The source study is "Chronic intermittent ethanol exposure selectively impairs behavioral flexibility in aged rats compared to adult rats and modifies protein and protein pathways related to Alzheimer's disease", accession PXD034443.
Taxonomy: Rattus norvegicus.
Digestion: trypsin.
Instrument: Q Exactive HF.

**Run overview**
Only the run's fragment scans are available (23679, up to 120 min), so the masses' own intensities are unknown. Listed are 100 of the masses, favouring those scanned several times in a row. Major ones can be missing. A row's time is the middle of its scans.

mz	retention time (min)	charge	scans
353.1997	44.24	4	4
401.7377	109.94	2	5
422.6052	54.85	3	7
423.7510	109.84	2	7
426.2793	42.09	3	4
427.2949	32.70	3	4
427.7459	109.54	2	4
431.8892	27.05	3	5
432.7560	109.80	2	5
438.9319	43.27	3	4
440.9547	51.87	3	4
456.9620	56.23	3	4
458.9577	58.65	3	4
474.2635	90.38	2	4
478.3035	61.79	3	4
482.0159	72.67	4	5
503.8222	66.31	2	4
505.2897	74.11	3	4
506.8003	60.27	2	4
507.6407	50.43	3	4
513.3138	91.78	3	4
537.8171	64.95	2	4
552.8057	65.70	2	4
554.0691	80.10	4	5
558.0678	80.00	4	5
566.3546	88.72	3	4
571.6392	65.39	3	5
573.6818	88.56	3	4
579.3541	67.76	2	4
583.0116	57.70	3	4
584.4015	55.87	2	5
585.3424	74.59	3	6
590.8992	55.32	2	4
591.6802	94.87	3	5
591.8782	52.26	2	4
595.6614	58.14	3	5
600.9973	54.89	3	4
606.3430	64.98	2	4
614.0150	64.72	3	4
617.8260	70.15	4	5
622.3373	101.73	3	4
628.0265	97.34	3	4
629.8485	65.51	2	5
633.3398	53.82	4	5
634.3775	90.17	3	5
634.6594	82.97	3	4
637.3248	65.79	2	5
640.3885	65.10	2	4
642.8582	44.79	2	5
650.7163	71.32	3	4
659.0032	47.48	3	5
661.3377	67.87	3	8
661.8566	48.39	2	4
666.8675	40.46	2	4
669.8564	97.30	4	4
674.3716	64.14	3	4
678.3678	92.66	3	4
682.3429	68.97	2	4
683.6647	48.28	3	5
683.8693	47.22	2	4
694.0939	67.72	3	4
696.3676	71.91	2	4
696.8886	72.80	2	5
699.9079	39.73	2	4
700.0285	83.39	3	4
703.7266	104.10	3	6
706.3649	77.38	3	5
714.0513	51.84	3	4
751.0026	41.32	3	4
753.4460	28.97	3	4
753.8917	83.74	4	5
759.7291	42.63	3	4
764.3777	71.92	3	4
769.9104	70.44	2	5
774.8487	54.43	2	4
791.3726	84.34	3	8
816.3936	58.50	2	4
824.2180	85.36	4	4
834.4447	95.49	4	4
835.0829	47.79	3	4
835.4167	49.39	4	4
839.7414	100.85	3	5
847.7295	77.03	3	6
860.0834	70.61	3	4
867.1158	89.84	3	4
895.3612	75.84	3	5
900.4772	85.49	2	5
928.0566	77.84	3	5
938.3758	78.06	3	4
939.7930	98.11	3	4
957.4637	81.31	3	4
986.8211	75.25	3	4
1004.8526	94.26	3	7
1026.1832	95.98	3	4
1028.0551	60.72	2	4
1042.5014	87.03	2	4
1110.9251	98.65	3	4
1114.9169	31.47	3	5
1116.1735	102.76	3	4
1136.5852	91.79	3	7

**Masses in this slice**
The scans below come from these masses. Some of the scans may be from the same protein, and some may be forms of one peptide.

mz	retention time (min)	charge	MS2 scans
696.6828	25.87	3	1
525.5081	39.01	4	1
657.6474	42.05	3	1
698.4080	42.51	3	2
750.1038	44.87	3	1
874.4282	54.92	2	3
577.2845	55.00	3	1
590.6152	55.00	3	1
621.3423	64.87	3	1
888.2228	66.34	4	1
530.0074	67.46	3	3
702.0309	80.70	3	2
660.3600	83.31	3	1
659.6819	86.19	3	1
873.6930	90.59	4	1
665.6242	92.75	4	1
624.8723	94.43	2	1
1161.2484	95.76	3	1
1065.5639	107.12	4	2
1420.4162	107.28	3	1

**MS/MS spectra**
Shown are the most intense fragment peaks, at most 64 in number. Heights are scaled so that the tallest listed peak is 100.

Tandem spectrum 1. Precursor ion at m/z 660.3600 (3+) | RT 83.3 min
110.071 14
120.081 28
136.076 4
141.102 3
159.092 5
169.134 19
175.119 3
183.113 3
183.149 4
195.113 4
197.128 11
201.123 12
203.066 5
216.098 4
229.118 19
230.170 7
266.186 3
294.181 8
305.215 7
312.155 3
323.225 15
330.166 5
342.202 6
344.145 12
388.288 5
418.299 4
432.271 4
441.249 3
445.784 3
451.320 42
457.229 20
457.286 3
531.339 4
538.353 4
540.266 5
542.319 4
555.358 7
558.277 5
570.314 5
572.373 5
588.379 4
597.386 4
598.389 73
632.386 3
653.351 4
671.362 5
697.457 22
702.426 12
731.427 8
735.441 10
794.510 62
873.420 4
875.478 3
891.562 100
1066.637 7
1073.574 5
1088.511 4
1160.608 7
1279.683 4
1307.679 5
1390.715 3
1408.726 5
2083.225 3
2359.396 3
Putative peptide: LDLDLTSDSQPPVFK[TMTpro]
Probability: 99%
Runners-up: none in contention
From: Transcription intermediary factor 1-beta (Trim28, O08629)
Labelled peaks: 451.320 = y1, 598.389 = y2, 697.457 = y3, 794.510 = y4, 891.562 = y5, 229.118 = b2, 342.202 = b3, 457.229 = b4, 570.314 = b5, 671.362 = b6, 873.420 = b8, 1088.511 = b10, 653.351 = b6-18, 201.123 = a2, 542.319 = a5, 169.134 = internal-PV-28, 195.113 = internal-PP, 197.128 = internal-PV, 203.066 = internal-SD, 216.098 = internal-SQ, 294.181 = internal-PPV, 312.155 = internal-DLT-18, 330.166 = internal-DLT, 344.145 = internal-DLD, 441.249 = internal-PPVF, 120.081 = imm F, 305.215 = tag ion

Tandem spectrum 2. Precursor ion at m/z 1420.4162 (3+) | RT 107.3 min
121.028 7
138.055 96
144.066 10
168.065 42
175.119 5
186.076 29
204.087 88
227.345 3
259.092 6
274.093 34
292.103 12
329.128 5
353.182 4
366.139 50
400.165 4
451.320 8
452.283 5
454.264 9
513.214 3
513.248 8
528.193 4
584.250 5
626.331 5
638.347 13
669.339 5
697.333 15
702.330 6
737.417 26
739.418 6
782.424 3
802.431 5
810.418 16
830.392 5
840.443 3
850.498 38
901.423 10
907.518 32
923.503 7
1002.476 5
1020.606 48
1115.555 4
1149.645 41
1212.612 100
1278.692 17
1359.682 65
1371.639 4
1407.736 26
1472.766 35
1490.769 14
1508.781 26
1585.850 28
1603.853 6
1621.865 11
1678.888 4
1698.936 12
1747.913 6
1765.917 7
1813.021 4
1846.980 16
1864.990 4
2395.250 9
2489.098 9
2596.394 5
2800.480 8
Putative peptide: [TMTpro]-FADVLGLEEETLGSVPSPAC[Carbamidomethyl]ALLLLFPLTAQHENFR
Probability: 99%
Runners-up: none in contention
From: Ubiquitin carboxyl-terminal hydrolase isozyme L1 (Uchl1, Q00981)
Labelled peaks: 175.119 = y1, 702.330 = y5, 830.392 = y6, 901.423 = y7, 1002.476 = y8, 1115.555 = y9, 1212.612 = y10, 1359.682 = y11, 1472.766 = y12, 1585.850 = y13, 1698.936 = y14, 2395.250 = y21, 452.283 = b1, 638.347 = b3, 737.417 = b4, 850.498 = b5, 907.518 = b6, 1020.606 = b7, 1149.645 = b8, 1278.692 = b9, 1407.736 = b10, 1508.781 = b11, 1621.865 = b12, 1678.888 = b13, 1765.917 = b14, 1864.990 = b15, 1490.769 = b11-18, 1603.853 = b12-18, 1747.913 = b14-18, 1846.980 = b15-18, 259.092 = internal-EE, 329.128 = internal-PAC[Carbamidomethyl], 353.182 = internal-PSPA, 400.165 = internal-PAC[Carbamidomethyl]A, 513.214 = internal-PSPAC[Carbamidomethyl], 513.248 = internal-PAC[Carbamidomethyl]AL, 584.250 = internal-PSPAC[Carbamidomethyl]A, 626.331 = internal-PAC[Carbamidomethyl]ALL

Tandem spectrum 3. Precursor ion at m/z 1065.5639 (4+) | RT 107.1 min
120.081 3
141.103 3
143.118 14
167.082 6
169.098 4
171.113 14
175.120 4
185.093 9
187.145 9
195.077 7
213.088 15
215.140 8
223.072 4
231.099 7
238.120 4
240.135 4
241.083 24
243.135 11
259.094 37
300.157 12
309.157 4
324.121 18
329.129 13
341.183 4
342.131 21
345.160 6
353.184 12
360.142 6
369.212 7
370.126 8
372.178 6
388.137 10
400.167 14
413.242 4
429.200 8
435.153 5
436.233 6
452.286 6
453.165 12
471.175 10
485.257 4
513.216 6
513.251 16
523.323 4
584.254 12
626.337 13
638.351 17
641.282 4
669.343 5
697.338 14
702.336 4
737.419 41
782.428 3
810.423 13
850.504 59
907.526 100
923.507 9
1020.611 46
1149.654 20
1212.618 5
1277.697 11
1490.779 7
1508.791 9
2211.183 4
Same neutral mass as scan 2, at another charge and at about the same time. The peaks in common include that scan's b5, b6, b7, b8, b11, y1, y5 and y10.
Putative peptide: [TMTpro]-FADVLGLEEETLGSVPSPAC[Carbamidomethyl]ALLLLFPLTAQHENFR
Probability: 90%
Runners-up: none in contention
From: Ubiquitin carboxyl-terminal hydrolase isozyme L1 (Uchl1, Q00981)
Labelled peaks: 175.120 = y1, 436.233 = y3, 702.336 = y5, 1212.618 = y10, 2211.183 = y19, 452.286 = b1, 523.323 = b2, 638.351 = b3, 737.419 = b4, 850.504 = b5, 907.526 = b6, 1020.611 = b7, 1149.654 = b8, 1508.791 = b11, 1490.779 = b11-18, 141.103 = internal-PA-28, 143.118 = internal-LG-28, 167.082 = internal-PS-18, 169.098 = internal-PA, 171.113 = internal-LG, 185.093 = internal-PS, 187.145 = internal-TL-28, 213.088 = internal-ET-18, 215.140 = internal-TL, 231.099 = internal-ET, 241.083 = internal-EE-18, 243.135 = internal-LE, 259.094 = internal-EE, 300.157 = internal-GLE, 329.129 = internal-PAC[Carbamidomethyl], 341.183 = internal-GSVP, 342.131 = internal-EET-18, 345.160 = internal-C[Carbamidomethyl]AL, 353.184 = internal-PSPA, 360.142 = internal-EET, 370.126 = internal-EEE-18, 372.178 = internal-LEE, 388.137 = internal-EEE, 400.167 = internal-PAC[Carbamidomethyl]A, 413.242 = internal-LGLE, 429.200 = internal-GLEE, 513.216 = internal-PSPAC[Carbamidomethyl], 513.251 = internal-PAC[Carbamidomethyl]AL, 584.254 = internal-PSPAC[Carbamidomethyl]A, 626.337 = internal-PAC[Carbamidomethyl]ALL, 120.081 = imm F

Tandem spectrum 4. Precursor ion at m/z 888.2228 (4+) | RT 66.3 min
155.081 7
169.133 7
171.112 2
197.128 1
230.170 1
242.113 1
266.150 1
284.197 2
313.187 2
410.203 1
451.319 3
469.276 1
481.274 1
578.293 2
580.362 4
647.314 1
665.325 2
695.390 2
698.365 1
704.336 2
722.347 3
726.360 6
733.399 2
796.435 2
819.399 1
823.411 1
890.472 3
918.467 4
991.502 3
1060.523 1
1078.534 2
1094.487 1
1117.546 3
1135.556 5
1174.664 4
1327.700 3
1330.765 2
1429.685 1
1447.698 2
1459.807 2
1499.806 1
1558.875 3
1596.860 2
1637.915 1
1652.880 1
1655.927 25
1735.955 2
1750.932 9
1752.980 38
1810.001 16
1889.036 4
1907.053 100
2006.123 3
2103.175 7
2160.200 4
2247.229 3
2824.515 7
Putative peptide: VALAGGPC[Carbamidomethyl]PPASGPASGPVPGPPVERPPLATDEK[TMTpro]
Probability: 99%
Runners-up: none in contention
From: F-box/LRR-repeat protein 16 (Fbxl16, Q5MJ12)
Labelled peaks: 451.319 = y1, 580.362 = y2, 695.390 = y3, 796.435 = y4, 1174.664 = y8, 1330.765 = y9, 1459.807 = y10, 1558.875 = y11, 1655.927 = y12, 1752.980 = y13, 1810.001 = y14, 1907.053 = y15, 2006.123 = y16, 2103.175 = y17, 2160.200 = y18, 2247.229 = y19, 2824.515 = y26, 171.112 = b2, 284.197 = b3, 469.276 = b6, 726.360 = b8, 823.411 = b9, 991.502 = b11, 1078.534 = b12, 1135.556 = b13, 1447.698 = b17, 1637.915 = y12-18, 1735.955 = y13-17, 1889.036 = y15-18, 1060.523 = b12-18, 1117.546 = b13-18, 1429.685 = b17-18, 698.365 = a8, 155.081 = internal-GP, 169.133 = internal-PV-28, 197.128 = internal-PV, 242.113 = internal-SGP, 266.150 = internal-PPA, 313.187 = internal-ALAG, 410.203 = internal-PPASG

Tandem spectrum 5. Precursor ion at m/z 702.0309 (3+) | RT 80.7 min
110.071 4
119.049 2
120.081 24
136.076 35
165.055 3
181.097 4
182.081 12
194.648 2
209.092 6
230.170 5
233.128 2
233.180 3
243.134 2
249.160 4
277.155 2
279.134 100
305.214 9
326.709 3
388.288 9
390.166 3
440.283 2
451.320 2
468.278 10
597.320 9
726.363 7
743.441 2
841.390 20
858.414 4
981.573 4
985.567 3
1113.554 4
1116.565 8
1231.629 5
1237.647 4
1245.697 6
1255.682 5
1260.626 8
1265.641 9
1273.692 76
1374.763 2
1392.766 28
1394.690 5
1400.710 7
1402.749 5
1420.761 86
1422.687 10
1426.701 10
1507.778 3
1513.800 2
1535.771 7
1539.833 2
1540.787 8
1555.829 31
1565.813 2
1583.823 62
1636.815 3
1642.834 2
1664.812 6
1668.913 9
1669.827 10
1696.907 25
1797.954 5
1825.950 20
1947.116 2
Putative peptide: [TMTpro]-YEEDK[TMTpro]FYLEPY
Probability: 99%
Runners-up: none in contention
From: Cytochrome b-c1 complex subunit 7 (Uqcrb, K3W4V0)
Labelled peaks: 182.081 = y1, 279.134 = y2, 1507.778 = y9, 1636.815 = y10, 468.278 = b1, 597.320 = b2, 726.363 = b3, 841.390 = b4, 1273.692 = b5, 1420.761 = b6, 1583.823 = b7, 1696.907 = b8, 1825.950 = b9, 390.166 = y3-18, 1255.682 = b5-18, 1402.749 = b6-18, 1565.813 = b7-18, 440.283 = a1, 1245.697 = a5, 1392.766 = a6, 1555.829 = a7, 1668.913 = a8, 1797.954 = a9, 243.134 = internal-LE, 249.160 = internal-YL-28, 277.155 = internal-YL, 743.441 = internal-K[TMTpro]FY, 120.081 = imm F, 136.076 = imm Y, 305.214 = tag ion

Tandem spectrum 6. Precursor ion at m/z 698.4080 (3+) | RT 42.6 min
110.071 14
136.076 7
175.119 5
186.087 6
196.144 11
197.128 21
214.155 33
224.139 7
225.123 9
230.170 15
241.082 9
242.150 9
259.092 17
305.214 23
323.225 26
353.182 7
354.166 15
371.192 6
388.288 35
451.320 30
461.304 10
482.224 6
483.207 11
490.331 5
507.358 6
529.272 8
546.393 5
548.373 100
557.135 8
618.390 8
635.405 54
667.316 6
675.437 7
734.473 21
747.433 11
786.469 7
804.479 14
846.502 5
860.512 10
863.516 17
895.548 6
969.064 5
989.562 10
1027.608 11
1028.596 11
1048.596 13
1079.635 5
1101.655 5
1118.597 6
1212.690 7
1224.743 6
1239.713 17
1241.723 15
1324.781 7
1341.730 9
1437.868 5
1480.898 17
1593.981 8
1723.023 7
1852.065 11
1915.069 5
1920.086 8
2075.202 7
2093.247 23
Putative peptide: QIEELK[TMTpro]GQEVSPK[TMTpro]
Probability: 99%
Runners-up: none in contention
From: Ubiquitin carboxyl-terminal hydrolase isozyme L1 (Uchl1, Q00981)
Labelled peaks: 451.320 = y1, 548.373 = y2, 635.405 = y3, 734.473 = y4, 863.516 = y5, 1048.596 = y7, 1480.898 = y8, 1593.981 = y9, 1723.023 = y10, 1852.065 = y11, 242.150 = b2, 371.192 = b3, 224.139 = b2-18, 225.123 = b2-17, 353.182 = b3-18, 354.166 = b3-17, 482.224 = b4-18, 483.207 = b4-17, 1027.608 = b6-18, 1028.596 = b6-17, 1212.690 = b8-18, 1341.730 = b9-18, 214.155 = a2, 186.087 = internal-GQ, 241.082 = internal-EE-18, 259.092 = internal-EE, 490.331 = internal-K[TMTpro]G, 546.393 = internal-LK[TMTpro], 618.390 = internal-K[TMTpro]GQ, 675.437 = internal-ELK[TMTpro], 747.433 = internal-K[TMTpro]GQE, 804.479 = internal-EELK[TMTpro], 305.214 = tag ion

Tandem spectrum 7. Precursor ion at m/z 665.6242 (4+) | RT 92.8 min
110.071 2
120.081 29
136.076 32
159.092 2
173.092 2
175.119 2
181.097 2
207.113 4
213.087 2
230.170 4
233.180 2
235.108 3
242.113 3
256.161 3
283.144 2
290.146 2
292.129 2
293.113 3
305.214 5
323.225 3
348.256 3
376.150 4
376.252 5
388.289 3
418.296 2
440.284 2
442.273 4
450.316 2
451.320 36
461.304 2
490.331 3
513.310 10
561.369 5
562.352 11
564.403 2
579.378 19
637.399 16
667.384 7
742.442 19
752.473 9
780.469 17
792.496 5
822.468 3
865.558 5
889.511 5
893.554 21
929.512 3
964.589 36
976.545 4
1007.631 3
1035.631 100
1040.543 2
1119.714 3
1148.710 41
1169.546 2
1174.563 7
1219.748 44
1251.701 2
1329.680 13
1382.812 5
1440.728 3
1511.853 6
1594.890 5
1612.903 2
Putative peptide: [TMTpro]-HAPGLIAALAYETASFYQK[TMTpro]
Probability: 99%
Runners-up: none in contention
From: BRO1 domain-containing protein BROX (Brox, Q4V8K5)
Labelled peaks: 451.320 = y1, 579.378 = y2, 742.442 = y3, 889.511 = y4, 976.545 = y5, 1440.728 = y9, 442.273 = b1, 513.310 = b2, 667.384 = b4, 780.469 = b5, 893.554 = b6, 964.589 = b7, 1035.631 = b8, 1148.710 = b9, 1219.748 = b10, 1382.812 = b11, 1511.853 = b12, 1612.903 = b13, 561.369 = y2-18, 562.352 = y2-17, 1594.890 = b13-18, 752.473 = a5, 865.558 = a6, 1007.631 = a8, 173.092 = internal-TA, 207.113 = internal-AY-28, 235.108 = internal-AY, 292.129 = internal-YQ, 293.113 = internal-YE, 110.071 = imm H, 120.081 = imm F, 136.076 = imm Y, 305.214 = tag ion

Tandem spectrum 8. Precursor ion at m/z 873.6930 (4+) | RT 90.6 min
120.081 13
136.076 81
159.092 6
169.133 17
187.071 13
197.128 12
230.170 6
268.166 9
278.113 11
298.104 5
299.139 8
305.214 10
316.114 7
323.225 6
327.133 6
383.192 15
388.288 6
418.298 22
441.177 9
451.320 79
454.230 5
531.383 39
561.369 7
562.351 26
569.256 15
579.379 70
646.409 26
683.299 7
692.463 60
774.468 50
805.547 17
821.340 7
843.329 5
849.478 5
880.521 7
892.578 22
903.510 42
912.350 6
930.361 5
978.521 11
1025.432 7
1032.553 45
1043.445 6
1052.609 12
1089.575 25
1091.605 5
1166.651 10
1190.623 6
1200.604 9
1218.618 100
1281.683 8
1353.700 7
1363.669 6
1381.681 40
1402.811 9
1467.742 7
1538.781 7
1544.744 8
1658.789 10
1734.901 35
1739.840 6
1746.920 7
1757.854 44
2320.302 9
Putative peptide: [TMTpro]-LLN[Deamidated]QEEGEYYNVPVADADNC[Carbamidomethyl]SLLQK[TMTpro]
Probability: 99%
Runners-up: none in contention
From: Protein kinase C gamma type (Prkcg, P63319)
Labelled peaks: 451.320 = y1, 579.379 = y2, 692.463 = y3, 805.547 = y4, 892.578 = y5, 1052.609 = y6, 1166.651 = y7, 1281.683 = y8, 1467.742 = y10, 1538.781 = y11, 1734.901 = y13, 418.298 = b1, 531.383 = b2, 646.409 = b3, 774.468 = b4, 903.510 = b5, 1032.553 = b6, 1089.575 = b7, 1218.618 = b8, 1381.681 = b9, 1544.744 = b10, 1658.789 = b11, 1757.854 = b12, 561.369 = y2-18, 562.351 = y2-17, 1200.604 = b8-18, 1363.669 = b9-18, 1739.840 = b12-18, 1190.623 = a8, 169.133 = internal-VP-28, 187.071 = internal-EG, 197.128 = internal-VP, 268.166 = internal-PVA, 278.113 = internal-YN, 298.104 = internal-EEG-18, 299.139 = internal-YY-28, 316.114 = internal-EEG, 327.133 = internal-YY, 383.192 = internal-PVAD, 441.177 = internal-YYN, 454.230 = internal-PVADA, 569.256 = internal-PVADAD, 136.076 = imm Y, 305.214 = tag ion

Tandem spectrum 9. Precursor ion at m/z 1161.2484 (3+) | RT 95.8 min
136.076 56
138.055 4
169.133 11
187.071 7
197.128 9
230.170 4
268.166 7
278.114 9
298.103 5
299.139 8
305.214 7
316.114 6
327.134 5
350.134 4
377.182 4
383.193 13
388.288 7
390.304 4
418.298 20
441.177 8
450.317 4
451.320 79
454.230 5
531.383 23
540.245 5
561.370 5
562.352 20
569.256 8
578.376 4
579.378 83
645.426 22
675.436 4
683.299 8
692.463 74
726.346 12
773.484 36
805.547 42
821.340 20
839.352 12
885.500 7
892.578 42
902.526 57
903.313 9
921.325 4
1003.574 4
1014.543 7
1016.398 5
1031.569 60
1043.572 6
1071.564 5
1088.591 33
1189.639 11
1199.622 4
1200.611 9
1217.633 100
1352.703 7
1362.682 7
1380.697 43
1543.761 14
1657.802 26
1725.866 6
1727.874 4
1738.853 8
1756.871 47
Relative to scan 8, the neutral mass is about 10.02 Da lighter. The peaks in common include that scan's b1, b2, y1, y2, y3, y4 and y5.
Putative peptide: [TMTpro]-LLNQEEGEYYNVPVADADNC[Trioxidation]SLLQK[TMTpro]
Probability: 90%
Runners-up: none in contention
From: Protein kinase C gamma type (Prkcg, P63319)
Labelled peaks: 451.320 = y1, 579.378 = y2, 692.463 = y3, 805.547 = y4, 892.578 = y5, 1043.572 = y6, 1725.866 = y13, 418.298 = b1, 531.383 = b2, 645.426 = b3, 773.484 = b4, 902.526 = b5, 1031.569 = b6, 1088.591 = b7, 1217.633 = b8, 1380.697 = b9, 1543.761 = b10, 1657.802 = b11, 1756.871 = b12, 561.370 = y2-18, 562.352 = y2-17, 675.436 = y3-17, 885.500 = b5-17, 1014.543 = b6-17, 1071.564 = b7-17, 1199.622 = b8-18, 1200.611 = b8-17, 1362.682 = b9-18, 1738.853 = b12-18, 390.304 = a1, 1003.574 = a6, 1189.639 = a8, 1352.703 = a9, 169.133 = internal-VP-28, 187.071 = internal-EG, 197.128 = internal-VP, 268.166 = internal-PVA, 278.114 = internal-YN, 298.103 = internal-EEG-18, 299.139 = internal-YY-28, 316.114 = internal-EEG, 327.134 = internal-YY, 350.134 = internal-GEY, 377.182 = internal-YNV, 383.193 = internal-PVAD, 441.177 = internal-YYN, 454.230 = internal-PVADA, 540.245 = internal-YYNV, 569.256 = internal-PVADAD, 136.076 = imm Y, 305.214 = tag ion

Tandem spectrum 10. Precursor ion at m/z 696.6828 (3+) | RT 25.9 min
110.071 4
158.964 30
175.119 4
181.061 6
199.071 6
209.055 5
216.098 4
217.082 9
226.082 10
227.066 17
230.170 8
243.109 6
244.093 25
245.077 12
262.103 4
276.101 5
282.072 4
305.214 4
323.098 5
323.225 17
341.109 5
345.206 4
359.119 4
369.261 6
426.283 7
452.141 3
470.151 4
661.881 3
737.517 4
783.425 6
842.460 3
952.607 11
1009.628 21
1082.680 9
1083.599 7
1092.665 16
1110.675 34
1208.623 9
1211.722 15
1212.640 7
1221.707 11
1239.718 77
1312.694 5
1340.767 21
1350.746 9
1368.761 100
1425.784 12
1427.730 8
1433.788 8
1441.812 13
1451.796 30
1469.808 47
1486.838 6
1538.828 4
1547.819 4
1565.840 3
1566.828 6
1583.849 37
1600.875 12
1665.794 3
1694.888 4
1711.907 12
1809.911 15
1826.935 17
Putative peptide: [TMTpro]-K[TMTpro]NTGTEETNQDEN
Probability: 99%
Runners-up: none in contention
From: Guanylate cyclase soluble subunit beta-1 (Gucy1b1, P20595)
Labelled peaks: 262.103 = y2, 737.517 = b1, 369.261 = b1^2, 426.283 = b2^2, 952.607 = b3, 1009.628 = b4, 1110.675 = b5, 1239.718 = b6, 1368.761 = b7, 1469.808 = b8, 1583.849 = b9, 1711.907 = b10, 1826.935 = b11, 244.093 = y2-18, 245.077 = y2-17, 359.119 = y3-18, 1092.665 = b5-18, 1221.707 = b6-18, 1350.746 = b7-18, 1451.796 = b8-18, 1565.840 = b9-18, 1566.828 = b9-17, 783.425 = b9-18^2, 1694.888 = b10-17, 1809.911 = b11-17, 1082.680 = a5, 1211.722 = a6, 1340.767 = a7, 1441.812 = a8, 216.098 = internal-NT, 243.109 = internal-NQ, 305.214 = tag ion

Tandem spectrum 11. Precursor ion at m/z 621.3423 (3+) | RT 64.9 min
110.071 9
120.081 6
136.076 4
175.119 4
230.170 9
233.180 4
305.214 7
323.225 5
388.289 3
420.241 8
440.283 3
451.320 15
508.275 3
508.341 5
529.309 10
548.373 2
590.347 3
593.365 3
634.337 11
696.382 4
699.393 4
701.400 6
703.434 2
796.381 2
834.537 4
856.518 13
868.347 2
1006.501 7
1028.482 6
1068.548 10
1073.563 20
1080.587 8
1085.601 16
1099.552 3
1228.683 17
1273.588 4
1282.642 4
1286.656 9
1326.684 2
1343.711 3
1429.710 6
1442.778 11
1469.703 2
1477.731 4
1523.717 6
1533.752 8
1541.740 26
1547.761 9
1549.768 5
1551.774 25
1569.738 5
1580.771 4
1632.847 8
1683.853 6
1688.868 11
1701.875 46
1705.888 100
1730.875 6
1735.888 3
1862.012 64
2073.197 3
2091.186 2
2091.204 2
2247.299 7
Putative peptide: unassigned

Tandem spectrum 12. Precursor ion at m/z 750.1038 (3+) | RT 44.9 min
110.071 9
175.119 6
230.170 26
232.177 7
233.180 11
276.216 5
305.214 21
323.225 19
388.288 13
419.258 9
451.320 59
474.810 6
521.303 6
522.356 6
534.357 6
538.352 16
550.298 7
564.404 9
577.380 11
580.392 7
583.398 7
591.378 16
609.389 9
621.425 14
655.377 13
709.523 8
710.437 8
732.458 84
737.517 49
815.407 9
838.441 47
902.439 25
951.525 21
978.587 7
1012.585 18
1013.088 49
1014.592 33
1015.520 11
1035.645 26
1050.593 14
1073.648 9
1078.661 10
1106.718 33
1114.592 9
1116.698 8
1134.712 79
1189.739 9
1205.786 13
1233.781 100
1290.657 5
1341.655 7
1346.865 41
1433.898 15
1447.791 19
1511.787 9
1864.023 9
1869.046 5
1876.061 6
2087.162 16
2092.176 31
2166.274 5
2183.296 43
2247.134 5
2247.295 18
Putative peptide: [TMTpro]-K[TMTpro]PNSVVISC[Carbamidomethyl]GM[Oxidation]K[TMTpro]
Probability: 99%
Runners-up: none in contention
From: Developmentally-regulated GTP-binding protein 2 (Drg2, A6HF46)
Labelled peaks: 451.320 = y1, 655.377 = y3, 815.407 = y4, 902.439 = y5, 1015.520 = y6, 1114.592 = y7, 1511.787 = y11, 737.517 = b1, 474.810 = b3^2, 1035.645 = b4, 1134.712 = b5, 1233.781 = b6, 1346.865 = b7, 1433.898 = b8, 534.357 = y2-64, 591.378 = y3-64, 838.441 = y5-64, 951.525 = y6-64, 1050.593 = y7-64, 1447.791 = y11-64, 1116.698 = b5-18, 709.523 = a1, 1106.718 = a5, 1205.786 = a6, 305.214 = tag ion

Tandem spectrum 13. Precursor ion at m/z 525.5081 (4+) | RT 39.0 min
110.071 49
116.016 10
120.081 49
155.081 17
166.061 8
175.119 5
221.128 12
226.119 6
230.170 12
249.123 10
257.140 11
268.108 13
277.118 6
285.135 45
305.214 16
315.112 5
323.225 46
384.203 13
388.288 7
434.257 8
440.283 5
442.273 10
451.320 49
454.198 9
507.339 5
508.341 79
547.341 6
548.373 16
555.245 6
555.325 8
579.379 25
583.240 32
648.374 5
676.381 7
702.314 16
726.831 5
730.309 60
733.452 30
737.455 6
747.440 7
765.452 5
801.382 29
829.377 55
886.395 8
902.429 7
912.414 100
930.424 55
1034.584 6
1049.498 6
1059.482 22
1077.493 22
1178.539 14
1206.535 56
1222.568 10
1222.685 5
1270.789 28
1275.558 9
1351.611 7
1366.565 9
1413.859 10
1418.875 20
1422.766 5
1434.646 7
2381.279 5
Putative peptide: RC[Carbamidomethyl]HEFVTFEC[Carbamidomethyl]PGAGK[TMTpro]
Probability: 99%
Runners-up: none in contention
From: Protein kinase C gamma type (Prkcg, P63319)
Labelled peaks: 451.320 = y1, 508.341 = y2, 579.379 = y3, 733.452 = y5, 454.198 = b3, 583.240 = b4, 730.309 = b5, 829.377 = b6, 930.424 = b7, 1077.493 = b8, 1206.535 = b9, 1366.565 = b10, 912.414 = b7-18, 1059.482 = b8-18, 555.245 = a4, 702.314 = a5, 801.382 = a6, 902.429 = a7, 1049.498 = a8, 1178.539 = a9, 155.081 = internal-PG, 221.128 = internal-TF-28, 226.119 = internal-PGA, 249.123 = internal-TF, 277.118 = internal-EF, 315.112 = internal-C[Carbamidomethyl]PG, 110.071 = imm H, 120.081 = imm F, 305.214 = tag ion

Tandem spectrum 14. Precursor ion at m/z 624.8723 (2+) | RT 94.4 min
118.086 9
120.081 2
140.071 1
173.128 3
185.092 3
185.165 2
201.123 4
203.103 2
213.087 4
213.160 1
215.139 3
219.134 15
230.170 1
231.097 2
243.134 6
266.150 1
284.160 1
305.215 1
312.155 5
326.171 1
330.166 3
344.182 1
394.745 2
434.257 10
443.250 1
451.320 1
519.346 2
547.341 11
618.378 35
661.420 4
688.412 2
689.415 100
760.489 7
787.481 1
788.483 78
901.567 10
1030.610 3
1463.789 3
Putative peptide: [TMTpro]-EIAAVIETV
Probability: 99%
Runners-up: none in contention
From: COMM domain-containing protein 6 (Commd6, D4A8E7)
Labelled peaks: 118.086 = y1, 219.134 = y2, 434.257 = b1, 547.341 = b2, 618.378 = b3, 689.415 = b4, 788.483 = b5, 901.567 = b6, 1030.610 = b7, 201.123 = y2-18, 330.166 = y3-18, 443.250 = y4-18, 519.346 = a2, 661.420 = a4, 760.489 = a5, 185.165 = internal-VI-28, 203.103 = internal-ET-28, 213.087 = internal-ET-18, 213.160 = internal-VI, 215.139 = internal-IE-28, 231.097 = internal-ET, 243.134 = internal-IE, 326.171 = internal-IET-18, 344.182 = internal-IET, 305.215 = tag ion

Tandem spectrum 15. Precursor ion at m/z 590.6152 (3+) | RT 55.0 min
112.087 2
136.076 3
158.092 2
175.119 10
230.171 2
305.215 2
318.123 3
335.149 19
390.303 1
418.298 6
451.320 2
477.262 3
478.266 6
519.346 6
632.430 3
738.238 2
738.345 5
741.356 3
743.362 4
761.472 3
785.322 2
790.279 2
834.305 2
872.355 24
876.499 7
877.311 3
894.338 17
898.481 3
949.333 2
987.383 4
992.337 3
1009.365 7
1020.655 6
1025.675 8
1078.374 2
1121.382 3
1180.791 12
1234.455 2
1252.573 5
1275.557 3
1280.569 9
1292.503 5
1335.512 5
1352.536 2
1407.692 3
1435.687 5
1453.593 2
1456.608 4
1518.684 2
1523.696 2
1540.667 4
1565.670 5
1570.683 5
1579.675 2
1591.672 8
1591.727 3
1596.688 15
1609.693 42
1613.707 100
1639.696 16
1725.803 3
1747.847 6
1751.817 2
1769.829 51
Putative peptide: [TMTpro]-LTLEDSGTYEC[Carbamidomethyl]R with a sodium ion in place of a proton (+21.982 Da) (unlocalised)
Probability: 90%
Runners-up: none in contention
From: Neuroplastin (Nptn, P97546)
Labelled peaks: 175.119 = y1, 335.149 = y2, 785.322 = y6, 872.355 = y7, 1009.365 = y8, 1352.536 = y11, 418.298 = b1, 519.346 = b2, 632.430 = b3, 761.472 = b4, 898.481 = b5, 1435.687 = b10, 158.092 = y1-17, 318.123 = y2-17, 992.337 = y8-17, 1121.382 = y9-17, 1234.455 = y10-17, 1335.512 = y11-17, 390.303 = a1, 1407.692 = a10, 1769.829 = prec, 112.087 = imm R-17, 136.076 = imm Y, 305.215 = tag ion

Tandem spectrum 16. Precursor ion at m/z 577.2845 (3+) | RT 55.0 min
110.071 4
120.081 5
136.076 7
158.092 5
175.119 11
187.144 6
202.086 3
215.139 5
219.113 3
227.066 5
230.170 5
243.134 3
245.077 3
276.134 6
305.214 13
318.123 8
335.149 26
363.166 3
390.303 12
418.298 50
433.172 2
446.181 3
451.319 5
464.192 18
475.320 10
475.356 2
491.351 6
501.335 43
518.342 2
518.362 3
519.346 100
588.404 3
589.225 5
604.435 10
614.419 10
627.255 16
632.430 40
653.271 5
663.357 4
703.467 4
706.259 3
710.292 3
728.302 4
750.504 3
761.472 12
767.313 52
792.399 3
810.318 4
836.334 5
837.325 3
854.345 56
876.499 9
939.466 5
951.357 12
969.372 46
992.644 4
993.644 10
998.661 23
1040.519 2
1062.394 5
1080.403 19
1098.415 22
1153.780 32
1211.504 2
Relative to scan 15, this peptide measures about 39.99 Da lighter. Recurring here: scan 15's b1, b2, b3, b4, y1 and y2. Shifted by that mass: scan 15's y8 to 969.372.
Putative peptide: [TMTpro]-LTLEDSGT[Dehydrated]YEC[Carbamidomethyl]R
Probability: 65%
Runners-up: [TMTpro]-LTLEDS[Dehydrated]GTYEC[Carbamidomethyl]R (confidence 10%); none of these (confidence 25%)
From: Neuroplastin (Nptn, P97546), if the peptide is right
Labelled peaks (top candidate): 175.119 = y1, 335.149 = y2, 464.192 = y3, 627.255 = y4, 710.292 = y5, 767.313 = y6, 854.345 = y7, 969.372 = y8, 1098.415 = y9, 1211.504 = y10, 418.298 = b1, 519.346 = b2, 632.430 = b3, 761.472 = b4, 876.499 = b5, 158.092 = y1-17, 318.123 = y2-17, 446.181 = y3-18, 836.334 = y7-18, 837.325 = y7-17, 951.357 = y8-18, 1080.403 = y9-18, 501.335 = b2-18, 614.419 = b3-18, 390.303 = a1, 491.351 = a2, 604.435 = a3, 187.144 = internal-TL-28, 215.139 = internal-TL, 227.066 = internal-ED-18, 243.134 = internal-LE, 245.077 = internal-ED, 433.172 = internal-GT[Dehydrated]YE, 136.076 = imm Y, 305.214 = tag ion

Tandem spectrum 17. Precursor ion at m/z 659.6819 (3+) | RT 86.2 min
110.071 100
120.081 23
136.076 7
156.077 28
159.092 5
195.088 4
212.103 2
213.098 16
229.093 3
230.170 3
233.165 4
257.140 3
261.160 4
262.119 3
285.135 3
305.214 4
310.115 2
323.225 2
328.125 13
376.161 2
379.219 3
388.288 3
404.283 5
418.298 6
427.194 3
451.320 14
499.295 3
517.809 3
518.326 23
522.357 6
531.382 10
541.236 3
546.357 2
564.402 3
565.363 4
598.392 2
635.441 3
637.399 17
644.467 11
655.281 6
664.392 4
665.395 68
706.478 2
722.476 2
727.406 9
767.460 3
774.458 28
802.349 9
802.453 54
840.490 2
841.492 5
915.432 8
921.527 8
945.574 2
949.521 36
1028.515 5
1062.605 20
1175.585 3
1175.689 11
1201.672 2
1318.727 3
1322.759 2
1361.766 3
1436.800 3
Putative peptide: [TMTpro]-VNFHFILFNNVDGH
Probability: 99%
Runners-up: none in contention
From: Ubiquitin carboxyl-terminal hydrolase isozyme L1 (Uchl1, Q00981)
Labelled peaks: 156.077 = y1, 213.098 = y2, 328.125 = y3, 427.194 = y4, 541.236 = y5, 655.281 = y6, 802.349 = y7, 915.432 = y8, 1028.515 = y9, 1175.585 = y10, 404.283 = b1, 518.326 = b2, 665.395 = b3, 802.453 = b4, 949.521 = b5, 1062.605 = b6, 1175.689 = b7, 1322.759 = b8, 1436.800 = b9, 195.088 = y2-18, 310.115 = y3-18, 262.119 = y5-18^2, 637.399 = a3, 774.458 = a4, 921.527 = a5, 229.093 = internal-NN, 233.165 = internal-FI-28, 257.140 = internal-FH-28, 261.160 = internal-FI, 285.135 = internal-FH, 376.161 = internal-FNN, 110.071 = imm H, 120.081 = imm F, 305.214 = tag ion

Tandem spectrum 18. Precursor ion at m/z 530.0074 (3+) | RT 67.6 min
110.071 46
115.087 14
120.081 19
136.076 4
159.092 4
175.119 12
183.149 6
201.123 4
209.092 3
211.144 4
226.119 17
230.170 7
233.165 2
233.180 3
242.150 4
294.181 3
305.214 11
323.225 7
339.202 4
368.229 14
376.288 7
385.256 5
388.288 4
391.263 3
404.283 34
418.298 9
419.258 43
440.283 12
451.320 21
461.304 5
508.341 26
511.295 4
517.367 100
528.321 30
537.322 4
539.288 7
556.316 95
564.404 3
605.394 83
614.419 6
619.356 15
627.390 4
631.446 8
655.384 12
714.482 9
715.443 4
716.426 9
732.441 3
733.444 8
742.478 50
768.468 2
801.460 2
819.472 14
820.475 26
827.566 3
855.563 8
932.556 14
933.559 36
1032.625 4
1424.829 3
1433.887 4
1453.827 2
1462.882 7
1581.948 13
Putative peptide: [TMTpro]-VLPQLQPGK[TMTpro]
Probability: 99%
Runners-up: none in contention
From: Guanylate cyclase soluble subunit beta-1 (Gucy1b1, P20595)
Labelled peaks: 451.320 = y1, 508.341 = y2, 605.394 = y3, 404.283 = b1, 517.367 = b2, 614.419 = b3, 742.478 = b4, 855.563 = b5, 715.443 = y4-18, 716.426 = y4-17, 376.288 = a1, 714.482 = a4, 827.566 = a5, 339.202 = internal-LPQ, 305.214 = tag ion

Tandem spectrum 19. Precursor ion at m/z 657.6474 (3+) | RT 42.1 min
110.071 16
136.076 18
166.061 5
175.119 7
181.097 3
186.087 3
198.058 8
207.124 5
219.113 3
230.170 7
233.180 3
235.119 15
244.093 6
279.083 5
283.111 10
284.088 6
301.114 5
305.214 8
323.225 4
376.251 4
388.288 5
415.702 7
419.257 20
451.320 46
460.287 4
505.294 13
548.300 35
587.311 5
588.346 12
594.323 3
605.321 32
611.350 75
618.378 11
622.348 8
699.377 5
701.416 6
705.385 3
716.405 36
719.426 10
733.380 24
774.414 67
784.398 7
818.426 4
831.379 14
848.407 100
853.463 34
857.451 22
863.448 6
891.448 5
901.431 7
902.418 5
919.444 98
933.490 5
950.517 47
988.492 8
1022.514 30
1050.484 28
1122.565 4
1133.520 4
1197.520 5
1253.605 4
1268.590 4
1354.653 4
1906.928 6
Putative peptide: [TMTpro]-NEGQDAMM[Oxidation]YC[Carbamidomethyl]K[TMTpro]
Probability: 98%
Runners-up: none in contention
From: Neuroplastin (Nptn, P97546)
Labelled peaks: 451.320 = y1, 611.350 = y2, 774.414 = y3, 419.257 = b1, 548.300 = b2, 605.321 = b3, 733.380 = b4, 848.407 = b5, 919.444 = b6, 1050.484 = b7, 1197.520 = b8, 594.323 = y2-17, 857.451 = y4-64, 988.492 = y5-64, 587.311 = b3-18, 831.379 = b5-17, 901.431 = b6-18, 902.418 = b6-17, 1133.520 = b8-64, 705.385 = a4, 891.448 = a6, 186.087 = internal-GQ, 244.093 = internal-QD, 279.083 = internal-MM[Oxidation], 301.114 = internal-GQD, 136.076 = imm Y, 305.214 = tag ion

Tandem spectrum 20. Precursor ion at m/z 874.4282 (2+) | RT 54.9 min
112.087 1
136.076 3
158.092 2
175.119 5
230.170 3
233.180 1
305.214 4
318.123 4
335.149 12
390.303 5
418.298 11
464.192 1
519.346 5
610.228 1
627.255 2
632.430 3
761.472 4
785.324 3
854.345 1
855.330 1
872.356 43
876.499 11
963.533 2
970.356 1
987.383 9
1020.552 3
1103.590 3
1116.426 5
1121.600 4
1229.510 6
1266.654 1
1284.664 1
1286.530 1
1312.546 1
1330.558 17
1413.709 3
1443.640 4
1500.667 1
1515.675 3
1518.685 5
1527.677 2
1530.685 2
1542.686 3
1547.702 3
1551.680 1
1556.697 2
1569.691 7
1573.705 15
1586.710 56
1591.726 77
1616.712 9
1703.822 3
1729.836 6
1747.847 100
Compared with scan 15, the neutral mass is about 21.98 Da lighter. Recurring here: scan 15's b1, b2, b3, b4, y1, y2, y6 and y7. Shifted by that mass: scan 15's b5 to 876.499, b10 to 1413.709, y8 to 987.383, y11 to 1330.558.
Putative peptide: [TMTpro]-LTLEDSGTYEC[Carbamidomethyl]R
Probability: 99%
Runners-up: none in contention
From: Neuroplastin (Nptn, P97546)
Labelled peaks: 175.119 = y1, 335.149 = y2, 464.192 = y3, 627.255 = y4, 785.324 = y6, 872.356 = y7, 987.383 = y8, 1116.426 = y9, 1229.510 = y10, 1330.558 = y11, 418.298 = b1, 519.346 = b2, 632.430 = b3, 761.472 = b4, 876.499 = b5, 963.533 = b6, 1020.552 = b7, 1121.600 = b8, 1284.664 = b9, 1413.709 = b10, 158.092 = y1-17, 318.123 = y2-17, 610.228 = y4-17, 854.345 = y7-18, 855.330 = y7-17, 970.356 = y8-17, 1312.546 = y11-18, 1103.590 = b8-18, 1266.654 = b9-18, 390.303 = a1, 1747.847 = prec, 112.087 = imm R-17, 136.076 = imm Y, 305.214 = tag ion

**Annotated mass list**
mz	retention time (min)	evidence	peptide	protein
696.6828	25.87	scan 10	[TMTpro]-K[TMTpro]NTGTEETNQDEN	Gucy1b1
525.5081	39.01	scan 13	RC[Carbamidomethyl]HEFVTFEC[Carbamidomethyl]PGAGK[TMTpro]	Prkcg
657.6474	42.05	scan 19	[TMTpro]-NEGQDAMM[Oxidation]YC[Carbamidomethyl]K[TMTpro]	Nptn
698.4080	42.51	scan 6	QIEELK[TMTpro]GQEVSPK[TMTpro]	Uchl1
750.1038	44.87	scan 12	[TMTpro]-K[TMTpro]PNSVVISC[Carbamidomethyl]GM[Oxidation]K[TMTpro]	Drg2
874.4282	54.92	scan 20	[TMTpro]-LTLEDSGTYEC[Carbamidomethyl]R	Nptn
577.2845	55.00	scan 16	[TMTpro]-LTLEDSGT[Dehydrated]YEC[Carbamidomethyl]R (uncertain)	Nptn, if the peptide is right
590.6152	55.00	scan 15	[TMTpro]-LTLEDSGTYEC[Carbamidomethyl]R with a sodium ion in place of a proton (+21.982 Da) (unlocalised)	Nptn
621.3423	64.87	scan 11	no label	-
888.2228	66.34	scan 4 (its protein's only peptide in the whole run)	VALAGGPC[Carbamidomethyl]PPASGPASGPVPGPPVERPPLATDEK[TMTpro]	Fbxl16 (rests on one peptide)
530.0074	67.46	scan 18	[TMTpro]-VLPQLQPGK[TMTpro]	Gucy1b1
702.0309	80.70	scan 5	[TMTpro]-YEEDK[TMTpro]FYLEPY	Uqcrb
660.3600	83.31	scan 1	LDLDLTSDSQPPVFK[TMTpro]	Trim28
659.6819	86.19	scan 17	[TMTpro]-VNFHFILFNNVDGH	Uchl1
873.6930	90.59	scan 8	[TMTpro]-LLN[Deamidated]QEEGEYYNVPVADADNC[Carbamidomethyl]SLLQK[TMTpro]	Prkcg
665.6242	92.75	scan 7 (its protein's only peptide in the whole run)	[TMTpro]-HAPGLIAALAYETASFYQK[TMTpro]	Brox (rests on one peptide)
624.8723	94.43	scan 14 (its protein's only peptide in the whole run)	[TMTpro]-EIAAVIETV	Commd6 (rests on one peptide)
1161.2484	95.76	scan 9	[TMTpro]-LLNQEEGEYYNVPVADADNC[Trioxidation]SLLQK[TMTpro]	Prkcg
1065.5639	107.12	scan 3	[TMTpro]-FADVLGLEEETLGSVPSPAC[Carbamidomethyl]ALLLLFPLTAQHENFR	Uchl1
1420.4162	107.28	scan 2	[TMTpro]-FADVLGLEEETLGSVPSPAC[Carbamidomethyl]ALLLLFPLTAQHENFR	Uchl1

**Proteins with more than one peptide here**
- Scans 2, 3, 6 and 17: 3 peptides of Ubiquitin carboxyl-terminal hydrolase isozyme L1 (Uchl1, Q00981). These scans cover residues 28-63, 66-78 and 158-171 of its 223 residues.
- Scans 8, 9 and 13: 2 peptides of Protein kinase C gamma type (Prkcg, P63319). These scans cover residues 76-90 and 277-301 of its 697 residues.
- Scans 10 and 18: 2 peptides of Guanylate cyclase soluble subunit beta-1 (Gucy1b1, P20595). These scans cover residues 239-247 and 607-619 of its 619 residues.
- Scans 15, 19 and 20: 2 peptides of Neuroplastin (Nptn, P97546). These scans cover residues 106-117 and 249-259 of its 393 residues. Scan 16 may belong here too.